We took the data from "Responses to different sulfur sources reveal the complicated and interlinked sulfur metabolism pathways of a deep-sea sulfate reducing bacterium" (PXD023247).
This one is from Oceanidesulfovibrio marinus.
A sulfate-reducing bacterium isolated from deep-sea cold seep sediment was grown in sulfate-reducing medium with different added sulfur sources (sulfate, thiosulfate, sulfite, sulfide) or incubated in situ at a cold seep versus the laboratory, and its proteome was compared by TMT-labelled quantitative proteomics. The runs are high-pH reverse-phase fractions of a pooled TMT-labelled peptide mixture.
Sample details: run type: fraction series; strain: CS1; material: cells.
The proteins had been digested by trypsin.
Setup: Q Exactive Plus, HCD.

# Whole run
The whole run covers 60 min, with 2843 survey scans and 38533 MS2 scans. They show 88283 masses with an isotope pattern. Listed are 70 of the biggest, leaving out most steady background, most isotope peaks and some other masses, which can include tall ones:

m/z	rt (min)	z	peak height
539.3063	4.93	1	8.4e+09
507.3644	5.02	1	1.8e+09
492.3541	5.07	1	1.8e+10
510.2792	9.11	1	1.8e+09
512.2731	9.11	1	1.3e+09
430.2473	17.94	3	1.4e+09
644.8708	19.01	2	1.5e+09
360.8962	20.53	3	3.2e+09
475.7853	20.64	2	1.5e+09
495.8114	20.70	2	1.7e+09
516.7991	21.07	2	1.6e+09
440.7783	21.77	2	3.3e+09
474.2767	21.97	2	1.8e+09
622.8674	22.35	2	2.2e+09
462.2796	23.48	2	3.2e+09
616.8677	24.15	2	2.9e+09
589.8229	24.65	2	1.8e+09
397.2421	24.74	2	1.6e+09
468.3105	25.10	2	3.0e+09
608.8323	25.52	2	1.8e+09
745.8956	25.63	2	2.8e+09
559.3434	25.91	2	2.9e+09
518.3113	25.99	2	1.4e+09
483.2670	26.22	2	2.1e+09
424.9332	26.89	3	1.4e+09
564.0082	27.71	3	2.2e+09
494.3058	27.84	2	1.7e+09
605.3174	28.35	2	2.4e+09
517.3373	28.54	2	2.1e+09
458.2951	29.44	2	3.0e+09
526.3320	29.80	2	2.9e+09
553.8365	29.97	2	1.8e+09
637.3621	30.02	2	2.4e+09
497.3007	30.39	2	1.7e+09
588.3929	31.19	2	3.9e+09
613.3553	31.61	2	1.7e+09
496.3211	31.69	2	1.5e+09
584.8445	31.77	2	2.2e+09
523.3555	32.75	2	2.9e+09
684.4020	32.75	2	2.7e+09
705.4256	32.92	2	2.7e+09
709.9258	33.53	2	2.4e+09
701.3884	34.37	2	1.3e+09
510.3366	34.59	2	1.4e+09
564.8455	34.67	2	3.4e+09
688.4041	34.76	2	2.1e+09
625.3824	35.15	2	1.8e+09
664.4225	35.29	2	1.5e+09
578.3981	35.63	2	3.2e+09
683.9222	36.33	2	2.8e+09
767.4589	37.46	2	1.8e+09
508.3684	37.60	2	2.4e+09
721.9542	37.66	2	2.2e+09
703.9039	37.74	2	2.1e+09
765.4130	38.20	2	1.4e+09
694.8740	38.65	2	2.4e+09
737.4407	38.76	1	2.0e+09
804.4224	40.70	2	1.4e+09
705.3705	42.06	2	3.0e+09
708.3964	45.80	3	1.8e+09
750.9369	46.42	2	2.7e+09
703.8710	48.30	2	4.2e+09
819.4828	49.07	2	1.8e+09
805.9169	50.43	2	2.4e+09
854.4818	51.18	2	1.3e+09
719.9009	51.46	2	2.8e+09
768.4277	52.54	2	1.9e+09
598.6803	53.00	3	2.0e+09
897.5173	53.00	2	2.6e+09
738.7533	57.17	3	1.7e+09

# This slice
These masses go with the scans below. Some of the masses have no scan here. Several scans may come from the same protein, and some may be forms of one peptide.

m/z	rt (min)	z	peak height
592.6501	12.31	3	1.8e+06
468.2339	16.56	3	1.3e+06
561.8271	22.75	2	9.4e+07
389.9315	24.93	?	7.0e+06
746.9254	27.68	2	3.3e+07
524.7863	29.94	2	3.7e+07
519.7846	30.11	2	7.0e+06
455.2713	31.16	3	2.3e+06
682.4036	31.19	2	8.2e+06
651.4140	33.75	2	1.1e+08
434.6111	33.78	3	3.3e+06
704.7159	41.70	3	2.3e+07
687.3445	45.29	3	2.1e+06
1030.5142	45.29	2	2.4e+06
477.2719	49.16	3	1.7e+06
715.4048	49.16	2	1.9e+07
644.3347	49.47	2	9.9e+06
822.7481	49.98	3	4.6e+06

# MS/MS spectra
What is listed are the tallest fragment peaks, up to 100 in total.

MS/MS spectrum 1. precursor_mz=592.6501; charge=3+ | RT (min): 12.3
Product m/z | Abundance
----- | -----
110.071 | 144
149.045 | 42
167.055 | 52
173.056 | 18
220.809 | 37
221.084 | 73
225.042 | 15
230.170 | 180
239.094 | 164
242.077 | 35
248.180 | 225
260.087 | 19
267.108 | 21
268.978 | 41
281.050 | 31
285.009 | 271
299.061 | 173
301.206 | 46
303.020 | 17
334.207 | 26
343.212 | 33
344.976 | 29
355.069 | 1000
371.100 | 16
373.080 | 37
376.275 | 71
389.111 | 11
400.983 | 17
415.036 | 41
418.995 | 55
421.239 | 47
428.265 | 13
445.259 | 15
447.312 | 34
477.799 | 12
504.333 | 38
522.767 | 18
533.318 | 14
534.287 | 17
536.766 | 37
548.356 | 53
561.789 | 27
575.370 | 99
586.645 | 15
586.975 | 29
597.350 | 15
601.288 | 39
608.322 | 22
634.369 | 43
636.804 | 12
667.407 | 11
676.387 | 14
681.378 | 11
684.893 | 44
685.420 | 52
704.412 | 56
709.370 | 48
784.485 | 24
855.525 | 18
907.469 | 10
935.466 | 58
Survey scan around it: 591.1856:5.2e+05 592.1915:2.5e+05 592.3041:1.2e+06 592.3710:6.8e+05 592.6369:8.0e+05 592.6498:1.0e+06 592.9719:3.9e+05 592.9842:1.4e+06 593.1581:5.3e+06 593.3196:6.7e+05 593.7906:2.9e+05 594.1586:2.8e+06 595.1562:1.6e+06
Ions assigned:
376.275	y1 +K[+229.1629]
504.333	y2 +Q
575.370	y3 +A
704.412	y4 +E
421.239	y5^2 +H
534.287	y7^2 +PE
445.259	b2 +[+229.1629]-SQ
608.322	b3 +Y
709.370	b4 +T
935.466	b6 +PE
536.766	b7^2 +H
601.288	b8^2 +E
636.804	b9^2 +A
681.378	a4
907.469	a6
586.645	parent-H2O^3
586.975	parent-NH3^3
110.071	H immonium
230.170	cleaved tag
Proposed sequence: [+229.1629]-SQYTPEHEAQK[+229.1629] (confidence 99%)
From: Uncharacterized protein (DQK91_19615, A0A6P1ZCB0)

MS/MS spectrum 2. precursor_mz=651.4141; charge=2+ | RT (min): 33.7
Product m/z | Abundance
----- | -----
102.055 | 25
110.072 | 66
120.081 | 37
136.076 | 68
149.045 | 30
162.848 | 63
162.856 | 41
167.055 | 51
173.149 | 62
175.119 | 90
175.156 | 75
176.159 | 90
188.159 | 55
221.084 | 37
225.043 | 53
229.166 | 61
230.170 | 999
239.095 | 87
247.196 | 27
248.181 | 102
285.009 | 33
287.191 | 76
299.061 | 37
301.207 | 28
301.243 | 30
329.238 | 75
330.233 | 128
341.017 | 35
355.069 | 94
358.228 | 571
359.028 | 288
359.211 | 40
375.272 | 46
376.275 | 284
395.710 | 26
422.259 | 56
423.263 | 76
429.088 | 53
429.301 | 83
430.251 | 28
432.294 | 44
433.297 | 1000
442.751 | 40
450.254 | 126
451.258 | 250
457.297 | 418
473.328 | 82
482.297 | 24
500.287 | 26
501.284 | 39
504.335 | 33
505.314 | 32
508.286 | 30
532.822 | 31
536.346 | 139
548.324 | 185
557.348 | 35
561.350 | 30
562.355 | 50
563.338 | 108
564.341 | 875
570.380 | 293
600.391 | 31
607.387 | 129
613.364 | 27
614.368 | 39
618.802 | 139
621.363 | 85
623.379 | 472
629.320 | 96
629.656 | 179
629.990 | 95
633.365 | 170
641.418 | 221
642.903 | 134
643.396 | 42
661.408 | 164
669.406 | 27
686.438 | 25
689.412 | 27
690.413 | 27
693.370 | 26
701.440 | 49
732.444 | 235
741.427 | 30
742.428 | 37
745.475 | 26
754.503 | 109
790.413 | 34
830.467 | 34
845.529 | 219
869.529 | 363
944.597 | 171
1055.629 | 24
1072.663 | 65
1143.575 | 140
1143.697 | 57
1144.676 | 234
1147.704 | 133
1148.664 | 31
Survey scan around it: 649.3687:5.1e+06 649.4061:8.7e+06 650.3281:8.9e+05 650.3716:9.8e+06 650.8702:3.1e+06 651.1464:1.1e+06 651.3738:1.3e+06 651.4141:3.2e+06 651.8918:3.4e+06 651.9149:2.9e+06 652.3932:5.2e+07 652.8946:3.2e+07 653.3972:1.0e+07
Ions assigned:
376.275	y1 +K[+229.1629]
433.297	y2 +G
548.324	y3 +D
661.408	y4 +L
732.444	y5 +A
845.529	y6 +L
423.263	y6^2
944.597	y7 +V
358.228	b1 +[+229.1629]-Q
457.297	b2 +V
570.380	b3 +L
641.418	b4 +A
754.503	b5 +L
869.529	b6 +D
643.396	y4-H2O
330.233	a1
429.301	a2
642.903	parent-NH3^2
230.170	cleaved tag
Proposed sequence: [+229.1629]-QVLALDGK[+229.1629] (confidence 99%)
From: Trehalose 6-phosphate synthase (E8L03_05590, A0ABX6NCW7)

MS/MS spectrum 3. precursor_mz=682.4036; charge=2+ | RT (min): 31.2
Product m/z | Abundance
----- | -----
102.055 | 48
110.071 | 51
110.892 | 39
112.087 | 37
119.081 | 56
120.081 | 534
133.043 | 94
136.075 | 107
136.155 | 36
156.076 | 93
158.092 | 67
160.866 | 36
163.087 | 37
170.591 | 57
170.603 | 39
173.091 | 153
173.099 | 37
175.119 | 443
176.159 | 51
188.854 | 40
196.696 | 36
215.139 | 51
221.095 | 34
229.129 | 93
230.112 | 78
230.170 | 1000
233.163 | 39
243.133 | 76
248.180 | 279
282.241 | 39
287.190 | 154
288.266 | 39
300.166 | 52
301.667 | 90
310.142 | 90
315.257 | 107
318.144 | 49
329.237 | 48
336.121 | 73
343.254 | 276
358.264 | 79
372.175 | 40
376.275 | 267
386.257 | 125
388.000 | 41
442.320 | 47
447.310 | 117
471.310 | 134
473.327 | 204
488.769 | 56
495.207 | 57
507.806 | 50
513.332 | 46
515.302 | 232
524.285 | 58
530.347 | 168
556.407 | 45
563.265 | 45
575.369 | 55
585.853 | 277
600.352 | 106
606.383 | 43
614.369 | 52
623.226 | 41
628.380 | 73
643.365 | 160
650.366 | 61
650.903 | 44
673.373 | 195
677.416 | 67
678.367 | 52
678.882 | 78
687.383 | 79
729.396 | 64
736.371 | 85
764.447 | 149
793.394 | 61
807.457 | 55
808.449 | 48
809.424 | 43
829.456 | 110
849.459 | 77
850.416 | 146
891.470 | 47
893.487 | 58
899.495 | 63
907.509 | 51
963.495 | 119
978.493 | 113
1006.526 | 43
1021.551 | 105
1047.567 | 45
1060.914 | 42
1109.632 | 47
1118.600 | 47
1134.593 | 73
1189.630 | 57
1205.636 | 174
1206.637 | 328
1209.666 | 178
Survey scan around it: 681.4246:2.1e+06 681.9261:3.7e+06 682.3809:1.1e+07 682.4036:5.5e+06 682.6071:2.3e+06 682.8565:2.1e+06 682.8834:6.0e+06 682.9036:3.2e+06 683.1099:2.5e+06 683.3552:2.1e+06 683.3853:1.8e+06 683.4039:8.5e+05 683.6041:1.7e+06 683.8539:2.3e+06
Ions assigned:
376.275	y1 +K[+229.1629]
473.327	y2 +P
530.347	y3 +G
677.416	y4 +F
764.447	y5 +S
893.487	y6 +E
1021.551	y7 +Q
343.254	b1 +[+229.1629]-L
471.310	b2 +Q
600.352	b3 +E
687.383	b4 +S
891.470	b6 +FG
358.264	y1-H2O
315.257	a1
102.055	E immonium
120.081	F immonium
230.170	cleaved tag
Proposed sequence: [+229.1629]-LQESFGPK[+229.1629] (confidence 99%)
From: Aminoglycoside phosphotransferase family protein (E8L03_17850, A0ABX6NJ33)

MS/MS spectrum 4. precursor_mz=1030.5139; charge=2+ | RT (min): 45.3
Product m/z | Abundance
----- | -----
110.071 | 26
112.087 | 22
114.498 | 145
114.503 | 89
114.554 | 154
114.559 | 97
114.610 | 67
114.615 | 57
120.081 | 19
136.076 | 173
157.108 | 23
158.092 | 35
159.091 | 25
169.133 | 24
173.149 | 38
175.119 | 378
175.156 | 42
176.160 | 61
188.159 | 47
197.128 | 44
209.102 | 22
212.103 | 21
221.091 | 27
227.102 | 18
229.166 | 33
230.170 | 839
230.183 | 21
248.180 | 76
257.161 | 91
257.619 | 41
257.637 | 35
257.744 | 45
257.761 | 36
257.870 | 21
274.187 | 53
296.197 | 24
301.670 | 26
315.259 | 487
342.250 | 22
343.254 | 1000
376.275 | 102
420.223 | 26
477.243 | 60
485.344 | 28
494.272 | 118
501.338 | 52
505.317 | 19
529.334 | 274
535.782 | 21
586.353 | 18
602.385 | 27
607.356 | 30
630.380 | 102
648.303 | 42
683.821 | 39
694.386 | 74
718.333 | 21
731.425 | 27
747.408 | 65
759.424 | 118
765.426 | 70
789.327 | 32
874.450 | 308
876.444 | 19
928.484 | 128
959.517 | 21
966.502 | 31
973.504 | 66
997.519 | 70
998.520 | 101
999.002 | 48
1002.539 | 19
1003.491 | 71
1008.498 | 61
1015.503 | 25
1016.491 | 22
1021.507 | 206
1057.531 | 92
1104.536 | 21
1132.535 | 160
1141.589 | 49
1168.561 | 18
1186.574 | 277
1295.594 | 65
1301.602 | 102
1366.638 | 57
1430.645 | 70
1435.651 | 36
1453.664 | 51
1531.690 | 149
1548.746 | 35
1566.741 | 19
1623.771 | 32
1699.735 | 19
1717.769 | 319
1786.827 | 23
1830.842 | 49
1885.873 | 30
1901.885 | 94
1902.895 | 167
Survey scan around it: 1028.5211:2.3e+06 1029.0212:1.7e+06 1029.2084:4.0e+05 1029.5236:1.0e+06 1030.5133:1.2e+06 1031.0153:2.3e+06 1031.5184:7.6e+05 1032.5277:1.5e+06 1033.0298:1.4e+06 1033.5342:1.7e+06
Ions assigned:
175.119	y1 +R
274.187	y2 +V
494.272	y4 +GY
607.356	y5 +I
694.386	y6 +S
765.426	y7 +A
928.484	y8 +Y
1057.531	y9 +E
1186.574	y10 +E
1301.602	y11 +D
1430.645	y12 +E
1531.690	y13 +T
1717.769	y14 +W
343.254	b1 +[+229.1629]-I
529.334	b2 +W
630.380	b3 +T
759.424	b4 +E
874.450	b5 +D
1003.491	b6 +E
1132.535	b7 +E
1295.594	b8 +Y
1366.638	b9 +A
1453.664	b10 +S
1566.741	b11 +I
1623.771	b12 +G
1786.827	b13 +Y
157.108	y1-H2O
158.092	y1-NH3
257.161	y2-NH3
420.223	y3-NH3
477.243	y4-NH3
747.408	y7-H2O
1168.561	y10-H2O
1435.651	b10-H2O
1548.746	b11-H2O
315.259	a1
501.338	a2
602.385	a3
731.425	a4
1104.536	a7
1021.507	parent-H2O^2
221.091	GY internal
112.087	R-NH3 immonium
136.076	Y immonium
159.091	W immonium
230.170	cleaved tag
Proposed sequence: [+229.1629]-IWTEDEEYASIGYVR (confidence 99%)
From: Uncharacterized protein (DQK91_21755, A0A6P1ZDK0)

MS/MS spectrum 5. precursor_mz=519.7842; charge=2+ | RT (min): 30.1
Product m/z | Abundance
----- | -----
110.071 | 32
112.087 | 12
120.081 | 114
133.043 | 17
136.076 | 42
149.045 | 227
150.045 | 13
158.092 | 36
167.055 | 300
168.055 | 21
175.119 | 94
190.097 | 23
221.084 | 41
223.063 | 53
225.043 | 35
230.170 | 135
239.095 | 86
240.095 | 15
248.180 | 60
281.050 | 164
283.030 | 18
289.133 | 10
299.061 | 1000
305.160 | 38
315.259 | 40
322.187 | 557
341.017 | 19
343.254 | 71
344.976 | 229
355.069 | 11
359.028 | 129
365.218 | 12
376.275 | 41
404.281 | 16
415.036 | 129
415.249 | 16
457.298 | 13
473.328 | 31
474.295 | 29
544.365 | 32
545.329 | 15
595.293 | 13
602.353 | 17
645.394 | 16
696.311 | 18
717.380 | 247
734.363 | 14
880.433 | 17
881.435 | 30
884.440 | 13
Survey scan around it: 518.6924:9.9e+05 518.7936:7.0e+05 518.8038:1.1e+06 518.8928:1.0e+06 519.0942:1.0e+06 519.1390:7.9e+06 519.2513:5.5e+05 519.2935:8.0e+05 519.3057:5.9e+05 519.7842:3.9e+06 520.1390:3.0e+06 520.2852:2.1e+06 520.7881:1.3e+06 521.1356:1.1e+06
Ions assigned:
175.119	y1 +R
322.187	y2 +F
696.311	y6
343.254	b1 +[+229.1629]-I
474.295	b2 +M
545.329	b3 +A
602.353	b4 +G
717.380	b5 +D
158.092	y1-NH3
305.160	y2-NH3
315.259	a1
112.087	R-NH3 immonium
120.081	F immonium
230.170	cleaved tag
Proposed sequence: [+229.1629]-IMAGDFR (confidence 99%)
From: Aminoglycoside phosphotransferase family protein (E8L03_17850, A0ABX6NJ33)

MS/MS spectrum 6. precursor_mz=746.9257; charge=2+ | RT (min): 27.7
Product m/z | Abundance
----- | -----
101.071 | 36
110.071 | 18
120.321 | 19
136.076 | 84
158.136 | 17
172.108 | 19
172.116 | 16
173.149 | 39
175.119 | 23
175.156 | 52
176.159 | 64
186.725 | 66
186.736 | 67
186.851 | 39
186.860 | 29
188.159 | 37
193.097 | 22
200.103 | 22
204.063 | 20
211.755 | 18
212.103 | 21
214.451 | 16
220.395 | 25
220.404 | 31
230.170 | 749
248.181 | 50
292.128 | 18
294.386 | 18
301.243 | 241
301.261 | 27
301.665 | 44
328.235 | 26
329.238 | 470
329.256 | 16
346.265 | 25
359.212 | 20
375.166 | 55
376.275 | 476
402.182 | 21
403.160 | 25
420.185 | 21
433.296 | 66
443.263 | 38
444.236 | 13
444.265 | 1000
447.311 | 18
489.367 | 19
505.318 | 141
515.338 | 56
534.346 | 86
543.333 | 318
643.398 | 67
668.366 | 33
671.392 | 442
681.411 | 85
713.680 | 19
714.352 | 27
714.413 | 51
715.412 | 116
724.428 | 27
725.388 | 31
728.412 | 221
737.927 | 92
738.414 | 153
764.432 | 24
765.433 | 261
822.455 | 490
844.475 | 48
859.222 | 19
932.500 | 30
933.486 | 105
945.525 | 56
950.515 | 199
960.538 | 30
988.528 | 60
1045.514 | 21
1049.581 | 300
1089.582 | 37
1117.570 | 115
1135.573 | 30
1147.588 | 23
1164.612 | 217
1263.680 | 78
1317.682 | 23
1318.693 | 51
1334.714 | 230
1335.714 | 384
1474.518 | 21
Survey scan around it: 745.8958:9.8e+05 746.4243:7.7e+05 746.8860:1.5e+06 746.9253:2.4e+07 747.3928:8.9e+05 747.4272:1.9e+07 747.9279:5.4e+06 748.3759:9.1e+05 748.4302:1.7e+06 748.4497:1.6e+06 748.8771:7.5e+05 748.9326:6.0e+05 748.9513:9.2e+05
Ions assigned:
376.275	y1 +K[+229.1629]
505.318	y2 +E
765.433	y4 +PY
822.455	y5 +G
950.515	y6 +Q
1049.581	y7 +V
1164.612	y8 +D
329.238	b1 +[+229.1629]-V
444.265	b2 +D
543.333	b3 +V
671.392	b4 +Q
728.412	b5 +G
988.528	b7 +PY
1117.570	b8 +E
932.500	y6-H2O
933.486	y6-NH3
1147.588	y8-NH3
301.243	a1
515.338	a3
643.398	a4
960.538	a7
1089.582	a8
738.414	parent-NH3^2
101.071	Q immonium
136.076	Y immonium
230.170	cleaved tag
Proposed sequence: [+229.1629]-VDVQGPYEK[+229.1629] (confidence 99%)
From: Uncharacterized protein (DQK91_21755, A0A6P1ZDK0)

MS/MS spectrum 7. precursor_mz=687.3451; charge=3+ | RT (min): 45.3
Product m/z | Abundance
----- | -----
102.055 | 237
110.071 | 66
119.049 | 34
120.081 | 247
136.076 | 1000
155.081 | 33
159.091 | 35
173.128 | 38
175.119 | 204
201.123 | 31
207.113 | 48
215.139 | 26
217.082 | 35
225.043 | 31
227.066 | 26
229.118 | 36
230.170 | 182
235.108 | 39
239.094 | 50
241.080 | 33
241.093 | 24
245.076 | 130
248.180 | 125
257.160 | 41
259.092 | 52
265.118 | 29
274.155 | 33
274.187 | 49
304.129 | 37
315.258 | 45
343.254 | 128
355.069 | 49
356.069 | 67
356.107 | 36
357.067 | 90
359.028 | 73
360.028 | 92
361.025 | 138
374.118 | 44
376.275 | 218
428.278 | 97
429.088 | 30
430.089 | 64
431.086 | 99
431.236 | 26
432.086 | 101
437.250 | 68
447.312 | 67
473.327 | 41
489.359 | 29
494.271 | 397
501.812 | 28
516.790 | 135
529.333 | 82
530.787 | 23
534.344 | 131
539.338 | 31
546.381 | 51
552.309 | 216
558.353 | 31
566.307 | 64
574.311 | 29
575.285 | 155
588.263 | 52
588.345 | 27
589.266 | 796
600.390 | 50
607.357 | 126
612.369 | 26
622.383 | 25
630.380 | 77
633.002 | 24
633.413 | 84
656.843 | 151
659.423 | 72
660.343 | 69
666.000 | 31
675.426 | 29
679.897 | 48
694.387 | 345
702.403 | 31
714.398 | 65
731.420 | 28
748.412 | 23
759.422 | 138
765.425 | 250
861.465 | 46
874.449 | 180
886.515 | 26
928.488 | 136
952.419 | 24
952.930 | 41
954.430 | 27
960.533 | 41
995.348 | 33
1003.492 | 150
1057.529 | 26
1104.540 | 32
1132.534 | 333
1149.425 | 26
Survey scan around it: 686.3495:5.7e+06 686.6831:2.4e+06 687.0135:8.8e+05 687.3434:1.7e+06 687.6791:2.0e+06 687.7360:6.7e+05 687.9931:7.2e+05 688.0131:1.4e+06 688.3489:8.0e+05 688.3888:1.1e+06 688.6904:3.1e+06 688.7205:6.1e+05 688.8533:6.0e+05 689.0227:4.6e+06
The same neutral mass as scan 4, at another charge and at about the same time. Recurring here: scan 4's y1, y2, y4, y5, y6, y7, y8 and y9.
Ions assigned:
175.119	y1 +R
274.187	y2 +V
437.250	y3 +Y
494.271	y4 +G
607.357	y5 +I
694.387	y6 +S
765.425	y7 +A
928.488	y8 +Y
1057.529	y9 +E
343.254	b1 +[+229.1629]-I
529.333	b2 +W
630.380	b3 +T
759.422	b4 +E
874.449	b5 +D
1003.492	b6 +E
1132.534	b7 +E
257.160	y2-NH3
612.369	b3-H2O
315.258	a1
1104.540	a7
173.128	SI-CO internal
201.123	SI internal
207.113	YA-CO internal
217.082	ED-CO internal
227.066	ED-H2O internal
235.108	YA internal
241.080	EE-H2O internal
245.076	ED internal
259.092	EE internal
356.107	EDE-H2O internal
374.118	EDE internal
102.055	E immonium
136.076	Y immonium
159.091	W immonium
230.170	cleaved tag
Proposed sequence: [+229.1629]-IWTEDEEYASIGYVR (confidence 99%)
From: Uncharacterized protein (DQK91_21755, A0A6P1ZDK0)

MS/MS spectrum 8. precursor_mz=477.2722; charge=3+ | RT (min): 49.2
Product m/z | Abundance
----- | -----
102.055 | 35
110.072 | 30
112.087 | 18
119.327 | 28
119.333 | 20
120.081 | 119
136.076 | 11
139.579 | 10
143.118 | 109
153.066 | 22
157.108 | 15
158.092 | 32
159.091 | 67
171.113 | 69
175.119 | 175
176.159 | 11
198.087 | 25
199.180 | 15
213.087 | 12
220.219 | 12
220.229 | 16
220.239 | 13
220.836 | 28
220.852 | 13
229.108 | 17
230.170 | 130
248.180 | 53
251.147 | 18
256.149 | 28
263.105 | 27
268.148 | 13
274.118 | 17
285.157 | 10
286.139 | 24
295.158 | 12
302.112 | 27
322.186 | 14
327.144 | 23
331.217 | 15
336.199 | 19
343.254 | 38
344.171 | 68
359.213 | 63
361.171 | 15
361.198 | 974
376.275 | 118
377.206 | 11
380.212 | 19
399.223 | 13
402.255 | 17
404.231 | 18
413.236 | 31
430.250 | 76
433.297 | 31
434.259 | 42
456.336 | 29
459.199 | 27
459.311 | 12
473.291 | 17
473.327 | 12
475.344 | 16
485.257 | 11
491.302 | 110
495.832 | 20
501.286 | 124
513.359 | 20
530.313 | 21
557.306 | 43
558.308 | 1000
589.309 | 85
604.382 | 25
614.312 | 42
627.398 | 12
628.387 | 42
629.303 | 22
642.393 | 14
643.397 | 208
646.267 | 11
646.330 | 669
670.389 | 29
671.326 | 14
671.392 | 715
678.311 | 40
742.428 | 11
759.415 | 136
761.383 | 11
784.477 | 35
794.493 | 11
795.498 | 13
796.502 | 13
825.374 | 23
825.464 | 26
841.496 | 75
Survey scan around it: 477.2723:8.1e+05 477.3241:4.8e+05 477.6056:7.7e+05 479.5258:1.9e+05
Ions assigned:
175.119	y1 +R
361.198	y2 +W
589.309	y4 +LD
295.158	y4^2
646.330	y5 +G
759.415	y6 +L
380.212	y6^2
359.213	b1 +[+229.1629]-E
430.250	b2 +A
501.286	b3 +A
558.308	b4 +G
671.392	b5 +L
784.477	b6 +L
841.496	b7 +G
157.108	y1-H2O
158.092	y1-NH3
344.171	y2-NH3
459.199	y3-NH3
629.303	y5-NH3
331.217	a1
402.255	a2
473.291	a3
530.313	a4
643.397	a5
143.118	GL-CO internal
171.113	GL internal
274.118	DW-CO internal
286.139	GLD internal
302.112	DW internal
399.223	LGLD internal
102.055	E immonium
112.087	R-NH3 immonium
159.091	W immonium
230.170	cleaved tag
Proposed sequence: [+229.1629]-EAAGLLGLDWR (confidence 99%)
From: DUF362 domain-containing protein (DQK91_00405, A0A6P1ZLP3)

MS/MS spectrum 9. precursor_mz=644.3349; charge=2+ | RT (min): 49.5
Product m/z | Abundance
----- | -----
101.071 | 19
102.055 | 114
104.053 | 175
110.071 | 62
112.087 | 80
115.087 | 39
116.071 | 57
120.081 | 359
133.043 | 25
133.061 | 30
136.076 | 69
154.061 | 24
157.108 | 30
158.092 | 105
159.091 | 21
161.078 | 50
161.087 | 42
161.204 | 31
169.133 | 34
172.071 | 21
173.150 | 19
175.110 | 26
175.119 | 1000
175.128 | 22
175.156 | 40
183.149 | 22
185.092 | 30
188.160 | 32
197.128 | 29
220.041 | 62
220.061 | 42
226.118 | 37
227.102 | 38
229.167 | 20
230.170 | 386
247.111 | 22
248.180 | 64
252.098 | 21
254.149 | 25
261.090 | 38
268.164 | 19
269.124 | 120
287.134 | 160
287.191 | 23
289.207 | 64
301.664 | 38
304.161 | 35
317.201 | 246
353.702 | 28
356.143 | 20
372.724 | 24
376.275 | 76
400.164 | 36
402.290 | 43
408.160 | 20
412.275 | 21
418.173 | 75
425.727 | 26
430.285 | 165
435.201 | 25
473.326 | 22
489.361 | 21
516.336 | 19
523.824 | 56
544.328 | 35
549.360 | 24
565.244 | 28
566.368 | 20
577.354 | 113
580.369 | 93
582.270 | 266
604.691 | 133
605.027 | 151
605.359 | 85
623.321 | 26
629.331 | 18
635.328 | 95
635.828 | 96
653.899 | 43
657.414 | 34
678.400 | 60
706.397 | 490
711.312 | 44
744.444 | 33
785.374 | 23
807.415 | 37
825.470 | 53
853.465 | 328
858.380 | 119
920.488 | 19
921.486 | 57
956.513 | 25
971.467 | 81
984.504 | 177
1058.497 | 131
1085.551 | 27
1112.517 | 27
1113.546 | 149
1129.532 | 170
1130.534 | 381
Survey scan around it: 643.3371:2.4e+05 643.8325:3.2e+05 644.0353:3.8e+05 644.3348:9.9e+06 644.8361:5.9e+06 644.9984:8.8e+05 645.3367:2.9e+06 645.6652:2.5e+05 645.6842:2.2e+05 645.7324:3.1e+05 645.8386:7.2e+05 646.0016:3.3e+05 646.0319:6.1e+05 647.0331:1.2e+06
Ions assigned:
175.119	y1 +R
304.161	y2 +E
435.201	y3 +M
582.270	y4 +F
711.312	y5 +E
858.380	y6 +F
971.467	y7 +L
317.201	b1 +[+229.1629]-S
430.285	b2 +L
577.354	b3 +F
706.397	b4 +E
853.465	b5 +F
984.504	b6 +M
1113.546	b7 +E
157.108	y1-H2O
158.092	y1-NH3
287.134	y2-NH3
418.173	y3-NH3
565.244	y4-NH3
412.275	b2-H2O
289.207	a1
402.290	a2
549.360	a3
678.400	a4
825.470	a5
956.513	a6
1085.551	a7
635.328	parent-H2O^2
261.090	ME internal
408.160	EFM internal
102.055	E immonium
104.053	M immonium
112.087	R-NH3 immonium
120.081	F immonium
230.170	cleaved tag
635.828	parent-H2O^2 isotope
Proposed sequence: [+229.1629]-SLFEFMER (confidence 99%)
From: Aminoglycoside phosphotransferase family protein (E8L03_17850, A0ABX6NJ33)

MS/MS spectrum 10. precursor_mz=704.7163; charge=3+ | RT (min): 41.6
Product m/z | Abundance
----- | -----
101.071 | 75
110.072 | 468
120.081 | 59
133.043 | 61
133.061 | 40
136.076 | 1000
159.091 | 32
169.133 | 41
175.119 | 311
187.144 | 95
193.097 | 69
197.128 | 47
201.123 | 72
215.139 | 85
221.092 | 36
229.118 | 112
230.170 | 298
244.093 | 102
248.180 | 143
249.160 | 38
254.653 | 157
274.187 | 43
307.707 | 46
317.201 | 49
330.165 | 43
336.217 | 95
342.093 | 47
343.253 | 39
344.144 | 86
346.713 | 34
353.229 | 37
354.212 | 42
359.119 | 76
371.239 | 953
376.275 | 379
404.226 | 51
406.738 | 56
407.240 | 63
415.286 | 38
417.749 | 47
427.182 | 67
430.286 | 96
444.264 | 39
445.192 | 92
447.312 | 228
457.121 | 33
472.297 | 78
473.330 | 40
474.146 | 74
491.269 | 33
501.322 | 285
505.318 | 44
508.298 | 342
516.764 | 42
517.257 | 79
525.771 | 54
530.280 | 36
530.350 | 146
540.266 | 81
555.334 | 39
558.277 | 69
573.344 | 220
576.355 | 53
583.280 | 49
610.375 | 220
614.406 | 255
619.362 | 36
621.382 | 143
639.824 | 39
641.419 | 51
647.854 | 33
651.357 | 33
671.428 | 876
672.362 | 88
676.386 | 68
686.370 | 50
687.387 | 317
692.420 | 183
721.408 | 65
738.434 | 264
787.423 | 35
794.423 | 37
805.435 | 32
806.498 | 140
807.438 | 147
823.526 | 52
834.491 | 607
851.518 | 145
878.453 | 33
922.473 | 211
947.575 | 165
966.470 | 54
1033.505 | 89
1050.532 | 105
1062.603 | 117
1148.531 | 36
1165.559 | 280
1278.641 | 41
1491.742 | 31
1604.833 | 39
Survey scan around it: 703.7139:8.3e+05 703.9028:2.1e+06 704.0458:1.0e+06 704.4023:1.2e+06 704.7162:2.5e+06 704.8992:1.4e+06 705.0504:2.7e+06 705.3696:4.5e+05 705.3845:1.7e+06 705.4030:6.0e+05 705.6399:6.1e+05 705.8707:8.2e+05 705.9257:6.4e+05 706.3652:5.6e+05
Ions assigned:
175.119	y1 +R
274.187	y2 +V
371.239	y3 +P
508.298	y4 +H
254.653	y4^2
621.382	y5 +L
692.420	y6 +A
346.713	y6^2
807.438	y7 +D
404.226	y7^2
922.473	y8 +D
1050.532	y9 +Q
525.771	y9^2
1165.559	y10 +D
583.280	y10^2
1278.641	y11 +I
639.824	y11^2
317.201	b1 +[+229.1629]-S
430.286	b2 +L
501.322	b3 +A
614.406	b4 +L
671.428	b5 +G
834.491	b6 +Y
947.575	b7 +I
1062.603	b8 +D
1491.742	b12
1604.833	b13 +L
353.229	y3-H2O
354.212	y3-NH3
491.269	y4-NH3
1033.505	y9-NH3
516.764	y9-H2O^2
517.257	y9-NH3^2
1148.531	y10-NH3
473.330	a3
806.498	a6
169.133	PV-CO internal
193.097	GY-CO internal
197.128	PV internal
201.123	ID-CO internal
221.092	GY internal
229.118	ID internal
244.093	DQ internal
359.119	DQD internal
474.146	DQDD internal
101.071	Q immonium
110.072	H immonium
136.076	Y immonium
230.170	cleaved tag
Proposed sequence: [+229.1629]-SLALGYIDQDDALHPVR (confidence 99%)
From: Aminoglycoside phosphotransferase family protein (E8L03_17850, A0ABX6NJ33)

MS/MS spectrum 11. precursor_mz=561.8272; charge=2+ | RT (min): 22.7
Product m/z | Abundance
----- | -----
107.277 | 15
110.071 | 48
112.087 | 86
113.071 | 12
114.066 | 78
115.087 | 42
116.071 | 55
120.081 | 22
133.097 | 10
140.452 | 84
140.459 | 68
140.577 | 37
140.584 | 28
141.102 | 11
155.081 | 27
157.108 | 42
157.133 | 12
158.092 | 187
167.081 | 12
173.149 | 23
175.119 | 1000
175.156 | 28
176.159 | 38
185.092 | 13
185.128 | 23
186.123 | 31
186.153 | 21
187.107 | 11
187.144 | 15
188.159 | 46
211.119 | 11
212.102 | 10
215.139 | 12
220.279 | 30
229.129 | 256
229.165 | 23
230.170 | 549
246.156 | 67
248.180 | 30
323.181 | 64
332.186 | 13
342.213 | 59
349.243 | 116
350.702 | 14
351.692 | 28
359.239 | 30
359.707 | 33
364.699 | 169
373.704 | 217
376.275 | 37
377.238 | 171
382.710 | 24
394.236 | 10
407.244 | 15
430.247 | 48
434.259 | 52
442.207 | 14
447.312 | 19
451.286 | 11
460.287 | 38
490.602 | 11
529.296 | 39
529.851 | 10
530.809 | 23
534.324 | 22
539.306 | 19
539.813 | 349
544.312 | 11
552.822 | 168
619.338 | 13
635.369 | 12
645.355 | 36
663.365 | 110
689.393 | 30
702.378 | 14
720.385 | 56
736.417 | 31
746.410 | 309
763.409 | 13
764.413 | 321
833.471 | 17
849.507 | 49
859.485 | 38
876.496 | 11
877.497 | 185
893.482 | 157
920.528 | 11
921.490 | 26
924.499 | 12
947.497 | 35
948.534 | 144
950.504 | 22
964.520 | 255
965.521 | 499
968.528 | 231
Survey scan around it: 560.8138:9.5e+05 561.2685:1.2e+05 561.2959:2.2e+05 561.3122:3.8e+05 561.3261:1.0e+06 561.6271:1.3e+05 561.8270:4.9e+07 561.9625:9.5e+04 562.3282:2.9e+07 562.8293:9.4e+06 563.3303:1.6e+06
Ions assigned:
175.119	y1 +R
246.156	y2 +A
359.239	y3 +I
460.287	y4 +T
689.393	y6 +QT
746.410	y7 +G
377.238	b1 +[+229.1629]-F
434.259	b2 +G
663.365	b4 +QT
764.413	b5 +T
877.497	b6 +I
948.534	b7 +A
157.108	y1-H2O
158.092	y1-NH3
229.129	y2-NH3
342.213	y3-NH3
544.312	b3-H2O
645.355	b4-H2O
859.485	b6-H2O
349.243	a1
534.324	a3
635.369	a4
736.417	a5
849.507	a6
552.822	parent-H2O^2
157.133	IA-CO internal
185.128	IA internal
187.144	TI-CO internal
215.139	TI internal
112.087	R-NH3 immonium
120.081	F immonium
230.170	cleaved tag
Proposed sequence: [+229.1629]-FGQTTIAR (confidence 99%)
From: Trehalose 6-phosphate synthase (E8L03_05590, A0ABX6NCW7)

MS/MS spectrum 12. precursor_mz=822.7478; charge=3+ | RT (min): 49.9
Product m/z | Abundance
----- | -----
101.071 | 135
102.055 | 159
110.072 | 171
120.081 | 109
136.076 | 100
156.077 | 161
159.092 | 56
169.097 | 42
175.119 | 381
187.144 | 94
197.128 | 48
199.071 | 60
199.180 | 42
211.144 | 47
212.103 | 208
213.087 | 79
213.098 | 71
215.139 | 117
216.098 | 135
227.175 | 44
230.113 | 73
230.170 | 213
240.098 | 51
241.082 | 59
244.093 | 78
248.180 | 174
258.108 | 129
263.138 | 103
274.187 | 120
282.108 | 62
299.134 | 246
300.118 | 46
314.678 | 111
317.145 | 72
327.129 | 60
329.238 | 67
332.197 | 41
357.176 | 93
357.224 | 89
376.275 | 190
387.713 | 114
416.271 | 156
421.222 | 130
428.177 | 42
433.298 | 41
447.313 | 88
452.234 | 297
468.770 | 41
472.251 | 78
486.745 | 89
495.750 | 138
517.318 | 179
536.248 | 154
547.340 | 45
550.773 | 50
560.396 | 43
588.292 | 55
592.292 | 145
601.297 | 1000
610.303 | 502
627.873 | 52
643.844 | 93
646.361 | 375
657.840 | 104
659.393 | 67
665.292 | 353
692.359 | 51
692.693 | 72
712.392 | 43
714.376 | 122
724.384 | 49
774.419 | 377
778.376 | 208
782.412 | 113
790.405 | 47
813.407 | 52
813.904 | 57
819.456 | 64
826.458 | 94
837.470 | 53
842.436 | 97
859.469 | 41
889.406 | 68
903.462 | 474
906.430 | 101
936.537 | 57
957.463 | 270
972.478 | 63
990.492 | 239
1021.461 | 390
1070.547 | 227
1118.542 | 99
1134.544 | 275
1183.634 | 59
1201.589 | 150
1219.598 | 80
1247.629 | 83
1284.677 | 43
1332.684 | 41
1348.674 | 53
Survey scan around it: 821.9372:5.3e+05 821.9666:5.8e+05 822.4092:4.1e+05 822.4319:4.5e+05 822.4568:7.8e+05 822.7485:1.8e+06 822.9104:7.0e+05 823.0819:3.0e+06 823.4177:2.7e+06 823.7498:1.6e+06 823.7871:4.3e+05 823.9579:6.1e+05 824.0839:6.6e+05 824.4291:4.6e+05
Ions assigned:
175.119	y1 +R
274.187	y2 +V
421.222	y3 +M[+15.9949]
536.248	y4 +D
665.292	y5 +E
778.376	y6 +I
906.430	y7 +Q
1021.461	y8 +D
1134.544	y9 +L
1247.629	y10 +L
1348.674	y11 +T
416.271	b2 +[+229.1629]-SV
517.318	b3 +T
646.361	b4 +E
774.419	b5 +Q
903.462	b6 +E
990.492	b7 +S
1118.542	b8 +Q
1219.598	b9 +T
1332.684	b10 +L
357.224	y3-CH4SO
472.251	y4-CH4SO
601.297	y5-CH4SO
714.376	y6-CH4SO
842.436	y7-CH4SO
889.406	y7-NH3
957.463	y8-CH4SO
1070.547	y9-CH4SO
1183.634	y10-CH4SO
1284.677	y11-CH4SO
972.478	b7-H2O
1201.589	b9-H2O
299.134	SQT-H2O internal
317.145	SQT internal
357.176	LDQ internal
101.071	Q immonium
102.055	E immonium
230.170	cleaved tag
Proposed sequence: [+229.1629]-SVTEQESQTLLDQIEDM[+15.9949]VR (confidence 99%)
From: Trehalose 6-phosphate synthase (E8L03_05590, A0ABX6NCW7)

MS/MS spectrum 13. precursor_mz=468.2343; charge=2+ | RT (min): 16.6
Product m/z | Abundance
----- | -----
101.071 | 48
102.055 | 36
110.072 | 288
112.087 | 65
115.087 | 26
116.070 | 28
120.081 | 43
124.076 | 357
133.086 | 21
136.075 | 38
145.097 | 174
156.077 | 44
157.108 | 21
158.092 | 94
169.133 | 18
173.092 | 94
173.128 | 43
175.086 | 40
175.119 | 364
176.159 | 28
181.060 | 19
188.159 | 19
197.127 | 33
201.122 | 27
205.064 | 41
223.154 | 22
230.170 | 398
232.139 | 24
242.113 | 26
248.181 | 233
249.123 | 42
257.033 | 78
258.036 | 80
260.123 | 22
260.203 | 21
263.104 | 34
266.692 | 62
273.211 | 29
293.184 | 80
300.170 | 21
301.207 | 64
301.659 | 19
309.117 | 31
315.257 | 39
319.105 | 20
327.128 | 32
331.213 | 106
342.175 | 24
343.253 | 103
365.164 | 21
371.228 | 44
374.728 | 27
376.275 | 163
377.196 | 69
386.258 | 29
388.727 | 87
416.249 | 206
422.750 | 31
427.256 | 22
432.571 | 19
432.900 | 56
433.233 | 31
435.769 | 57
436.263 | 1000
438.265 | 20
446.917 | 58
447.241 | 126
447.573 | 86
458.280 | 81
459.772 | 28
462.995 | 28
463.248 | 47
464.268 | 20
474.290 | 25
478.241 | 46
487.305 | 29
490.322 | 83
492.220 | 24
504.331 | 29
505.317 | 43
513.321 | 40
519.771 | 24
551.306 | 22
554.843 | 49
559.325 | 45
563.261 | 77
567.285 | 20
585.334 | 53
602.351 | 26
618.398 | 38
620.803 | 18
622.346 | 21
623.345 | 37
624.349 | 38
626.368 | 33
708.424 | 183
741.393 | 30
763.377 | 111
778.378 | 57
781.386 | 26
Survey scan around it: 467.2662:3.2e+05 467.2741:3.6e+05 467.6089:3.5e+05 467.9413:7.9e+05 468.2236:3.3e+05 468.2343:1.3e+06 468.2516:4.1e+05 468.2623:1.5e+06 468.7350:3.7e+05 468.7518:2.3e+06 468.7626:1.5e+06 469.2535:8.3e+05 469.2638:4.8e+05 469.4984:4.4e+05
Ions assigned: nothing assigned
Proposed sequence: unassigned

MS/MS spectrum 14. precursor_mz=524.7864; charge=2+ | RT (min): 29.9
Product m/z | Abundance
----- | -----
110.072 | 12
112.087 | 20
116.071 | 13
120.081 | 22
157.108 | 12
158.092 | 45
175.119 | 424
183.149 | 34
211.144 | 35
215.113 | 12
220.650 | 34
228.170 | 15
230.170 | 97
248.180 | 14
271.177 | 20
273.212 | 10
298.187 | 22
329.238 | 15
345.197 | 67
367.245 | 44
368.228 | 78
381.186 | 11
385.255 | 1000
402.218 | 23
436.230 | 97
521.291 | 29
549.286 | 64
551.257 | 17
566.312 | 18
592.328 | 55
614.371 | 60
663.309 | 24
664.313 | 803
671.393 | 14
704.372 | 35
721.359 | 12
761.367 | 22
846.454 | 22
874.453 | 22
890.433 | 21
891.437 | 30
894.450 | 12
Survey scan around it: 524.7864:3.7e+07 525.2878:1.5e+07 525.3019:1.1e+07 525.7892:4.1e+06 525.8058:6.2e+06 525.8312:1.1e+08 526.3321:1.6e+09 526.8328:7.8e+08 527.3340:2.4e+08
Ions assigned:
175.119	y1 +R
385.255	y3 +PL
704.372	y6 +GFD
345.197	b1 +[+229.1629]-D
402.218	b2 +G
549.286	b3 +F
664.313	b4 +D
761.367	b5 +P
874.453	b6 +L
157.108	y1-H2O
158.092	y1-NH3
271.177	y2-NH3
367.245	y3-H2O
368.228	y3-NH3
521.291	a3
846.454	a6
183.149	PL-CO internal
211.144	PL internal
112.087	R-NH3 immonium
120.081	F immonium
230.170	cleaved tag
Proposed sequence: [+229.1629]-DGFDPLR (confidence 90%)
From: Trehalose 6-phosphate synthase (E8L03_05590, A0ABX6NCW7)

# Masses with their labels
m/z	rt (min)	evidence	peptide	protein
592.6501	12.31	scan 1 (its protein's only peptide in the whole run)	[+229.1629]-SQYTPEHEAQK[+229.1629]	Uncharacterized protein (A0A6P1ZCB0) (rests on one peptide)
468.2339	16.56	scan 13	no label	-
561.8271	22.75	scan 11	[+229.1629]-FGQTTIAR	Trehalose 6-phosphate synthase (A0ABX6NCW7)
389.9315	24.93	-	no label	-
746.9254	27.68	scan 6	[+229.1629]-VDVQGPYEK[+229.1629]	Uncharacterized protein (A0A6P1ZDK0)
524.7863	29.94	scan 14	[+229.1629]-DGFDPLR	Trehalose 6-phosphate synthase (A0ABX6NCW7)
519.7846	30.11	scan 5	[+229.1629]-IMAGDFR	Aminoglycoside phosphotransferase family protein (A0ABX6NJ33)
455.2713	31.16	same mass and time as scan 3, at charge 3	[+229.1629]-LQESFGPK[+229.1629]	Aminoglycoside phosphotransferase family protein (A0ABX6NJ33)
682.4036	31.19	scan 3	[+229.1629]-LQESFGPK[+229.1629]	Aminoglycoside phosphotransferase family protein (A0ABX6NJ33)
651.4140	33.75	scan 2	[+229.1629]-QVLALDGK[+229.1629]	Trehalose 6-phosphate synthase (A0ABX6NCW7)
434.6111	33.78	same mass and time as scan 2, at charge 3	[+229.1629]-QVLALDGK[+229.1629]	Trehalose 6-phosphate synthase (A0ABX6NCW7)
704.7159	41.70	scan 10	[+229.1629]-SLALGYIDQDDALHPVR	Aminoglycoside phosphotransferase family protein (A0ABX6NJ33)
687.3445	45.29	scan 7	[+229.1629]-IWTEDEEYASIGYVR	Uncharacterized protein (A0A6P1ZDK0)
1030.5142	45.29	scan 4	[+229.1629]-IWTEDEEYASIGYVR	Uncharacterized protein (A0A6P1ZDK0)
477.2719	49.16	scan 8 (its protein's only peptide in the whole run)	[+229.1629]-EAAGLLGLDWR	DUF362 domain-containing protein (A0A6P1ZLP3) (rests on one peptide)
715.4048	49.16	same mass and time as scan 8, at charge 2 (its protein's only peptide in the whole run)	[+229.1629]-EAAGLLGLDWR	DUF362 domain-containing protein (A0A6P1ZLP3) (rests on one peptide)
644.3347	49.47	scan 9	[+229.1629]-SLFEFMER	Aminoglycoside phosphotransferase family protein (A0ABX6NJ33)
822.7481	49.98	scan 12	[+229.1629]-SVTEQESQTLLDQIEDM[+15.9949]VR	Trehalose 6-phosphate synthase (A0ABX6NCW7)

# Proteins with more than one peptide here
- Scans 2, 11, 12 and 14: 4 peptides of Trehalose 6-phosphate synthase (E8L03_05590, A0ABX6NCW7). These scans cover residues 62-68, 71-78, 258-265 and 271-289 of its 408 residues.
- Scans 3, 5, 9 and 10: 4 peptides of Aminoglycoside phosphotransferase family protein (E8L03_17850, A0ABX6NJ33). These scans cover residues 13-20, 97-113, 137-143 and 344-351 of its 371 residues.
- Scans 4, 6 and 7: 2 peptides of Uncharacterized protein (DQK91_21755, A0A6P1ZDK0). These scans cover residues 67-75 and 120-134 of its 189 residues.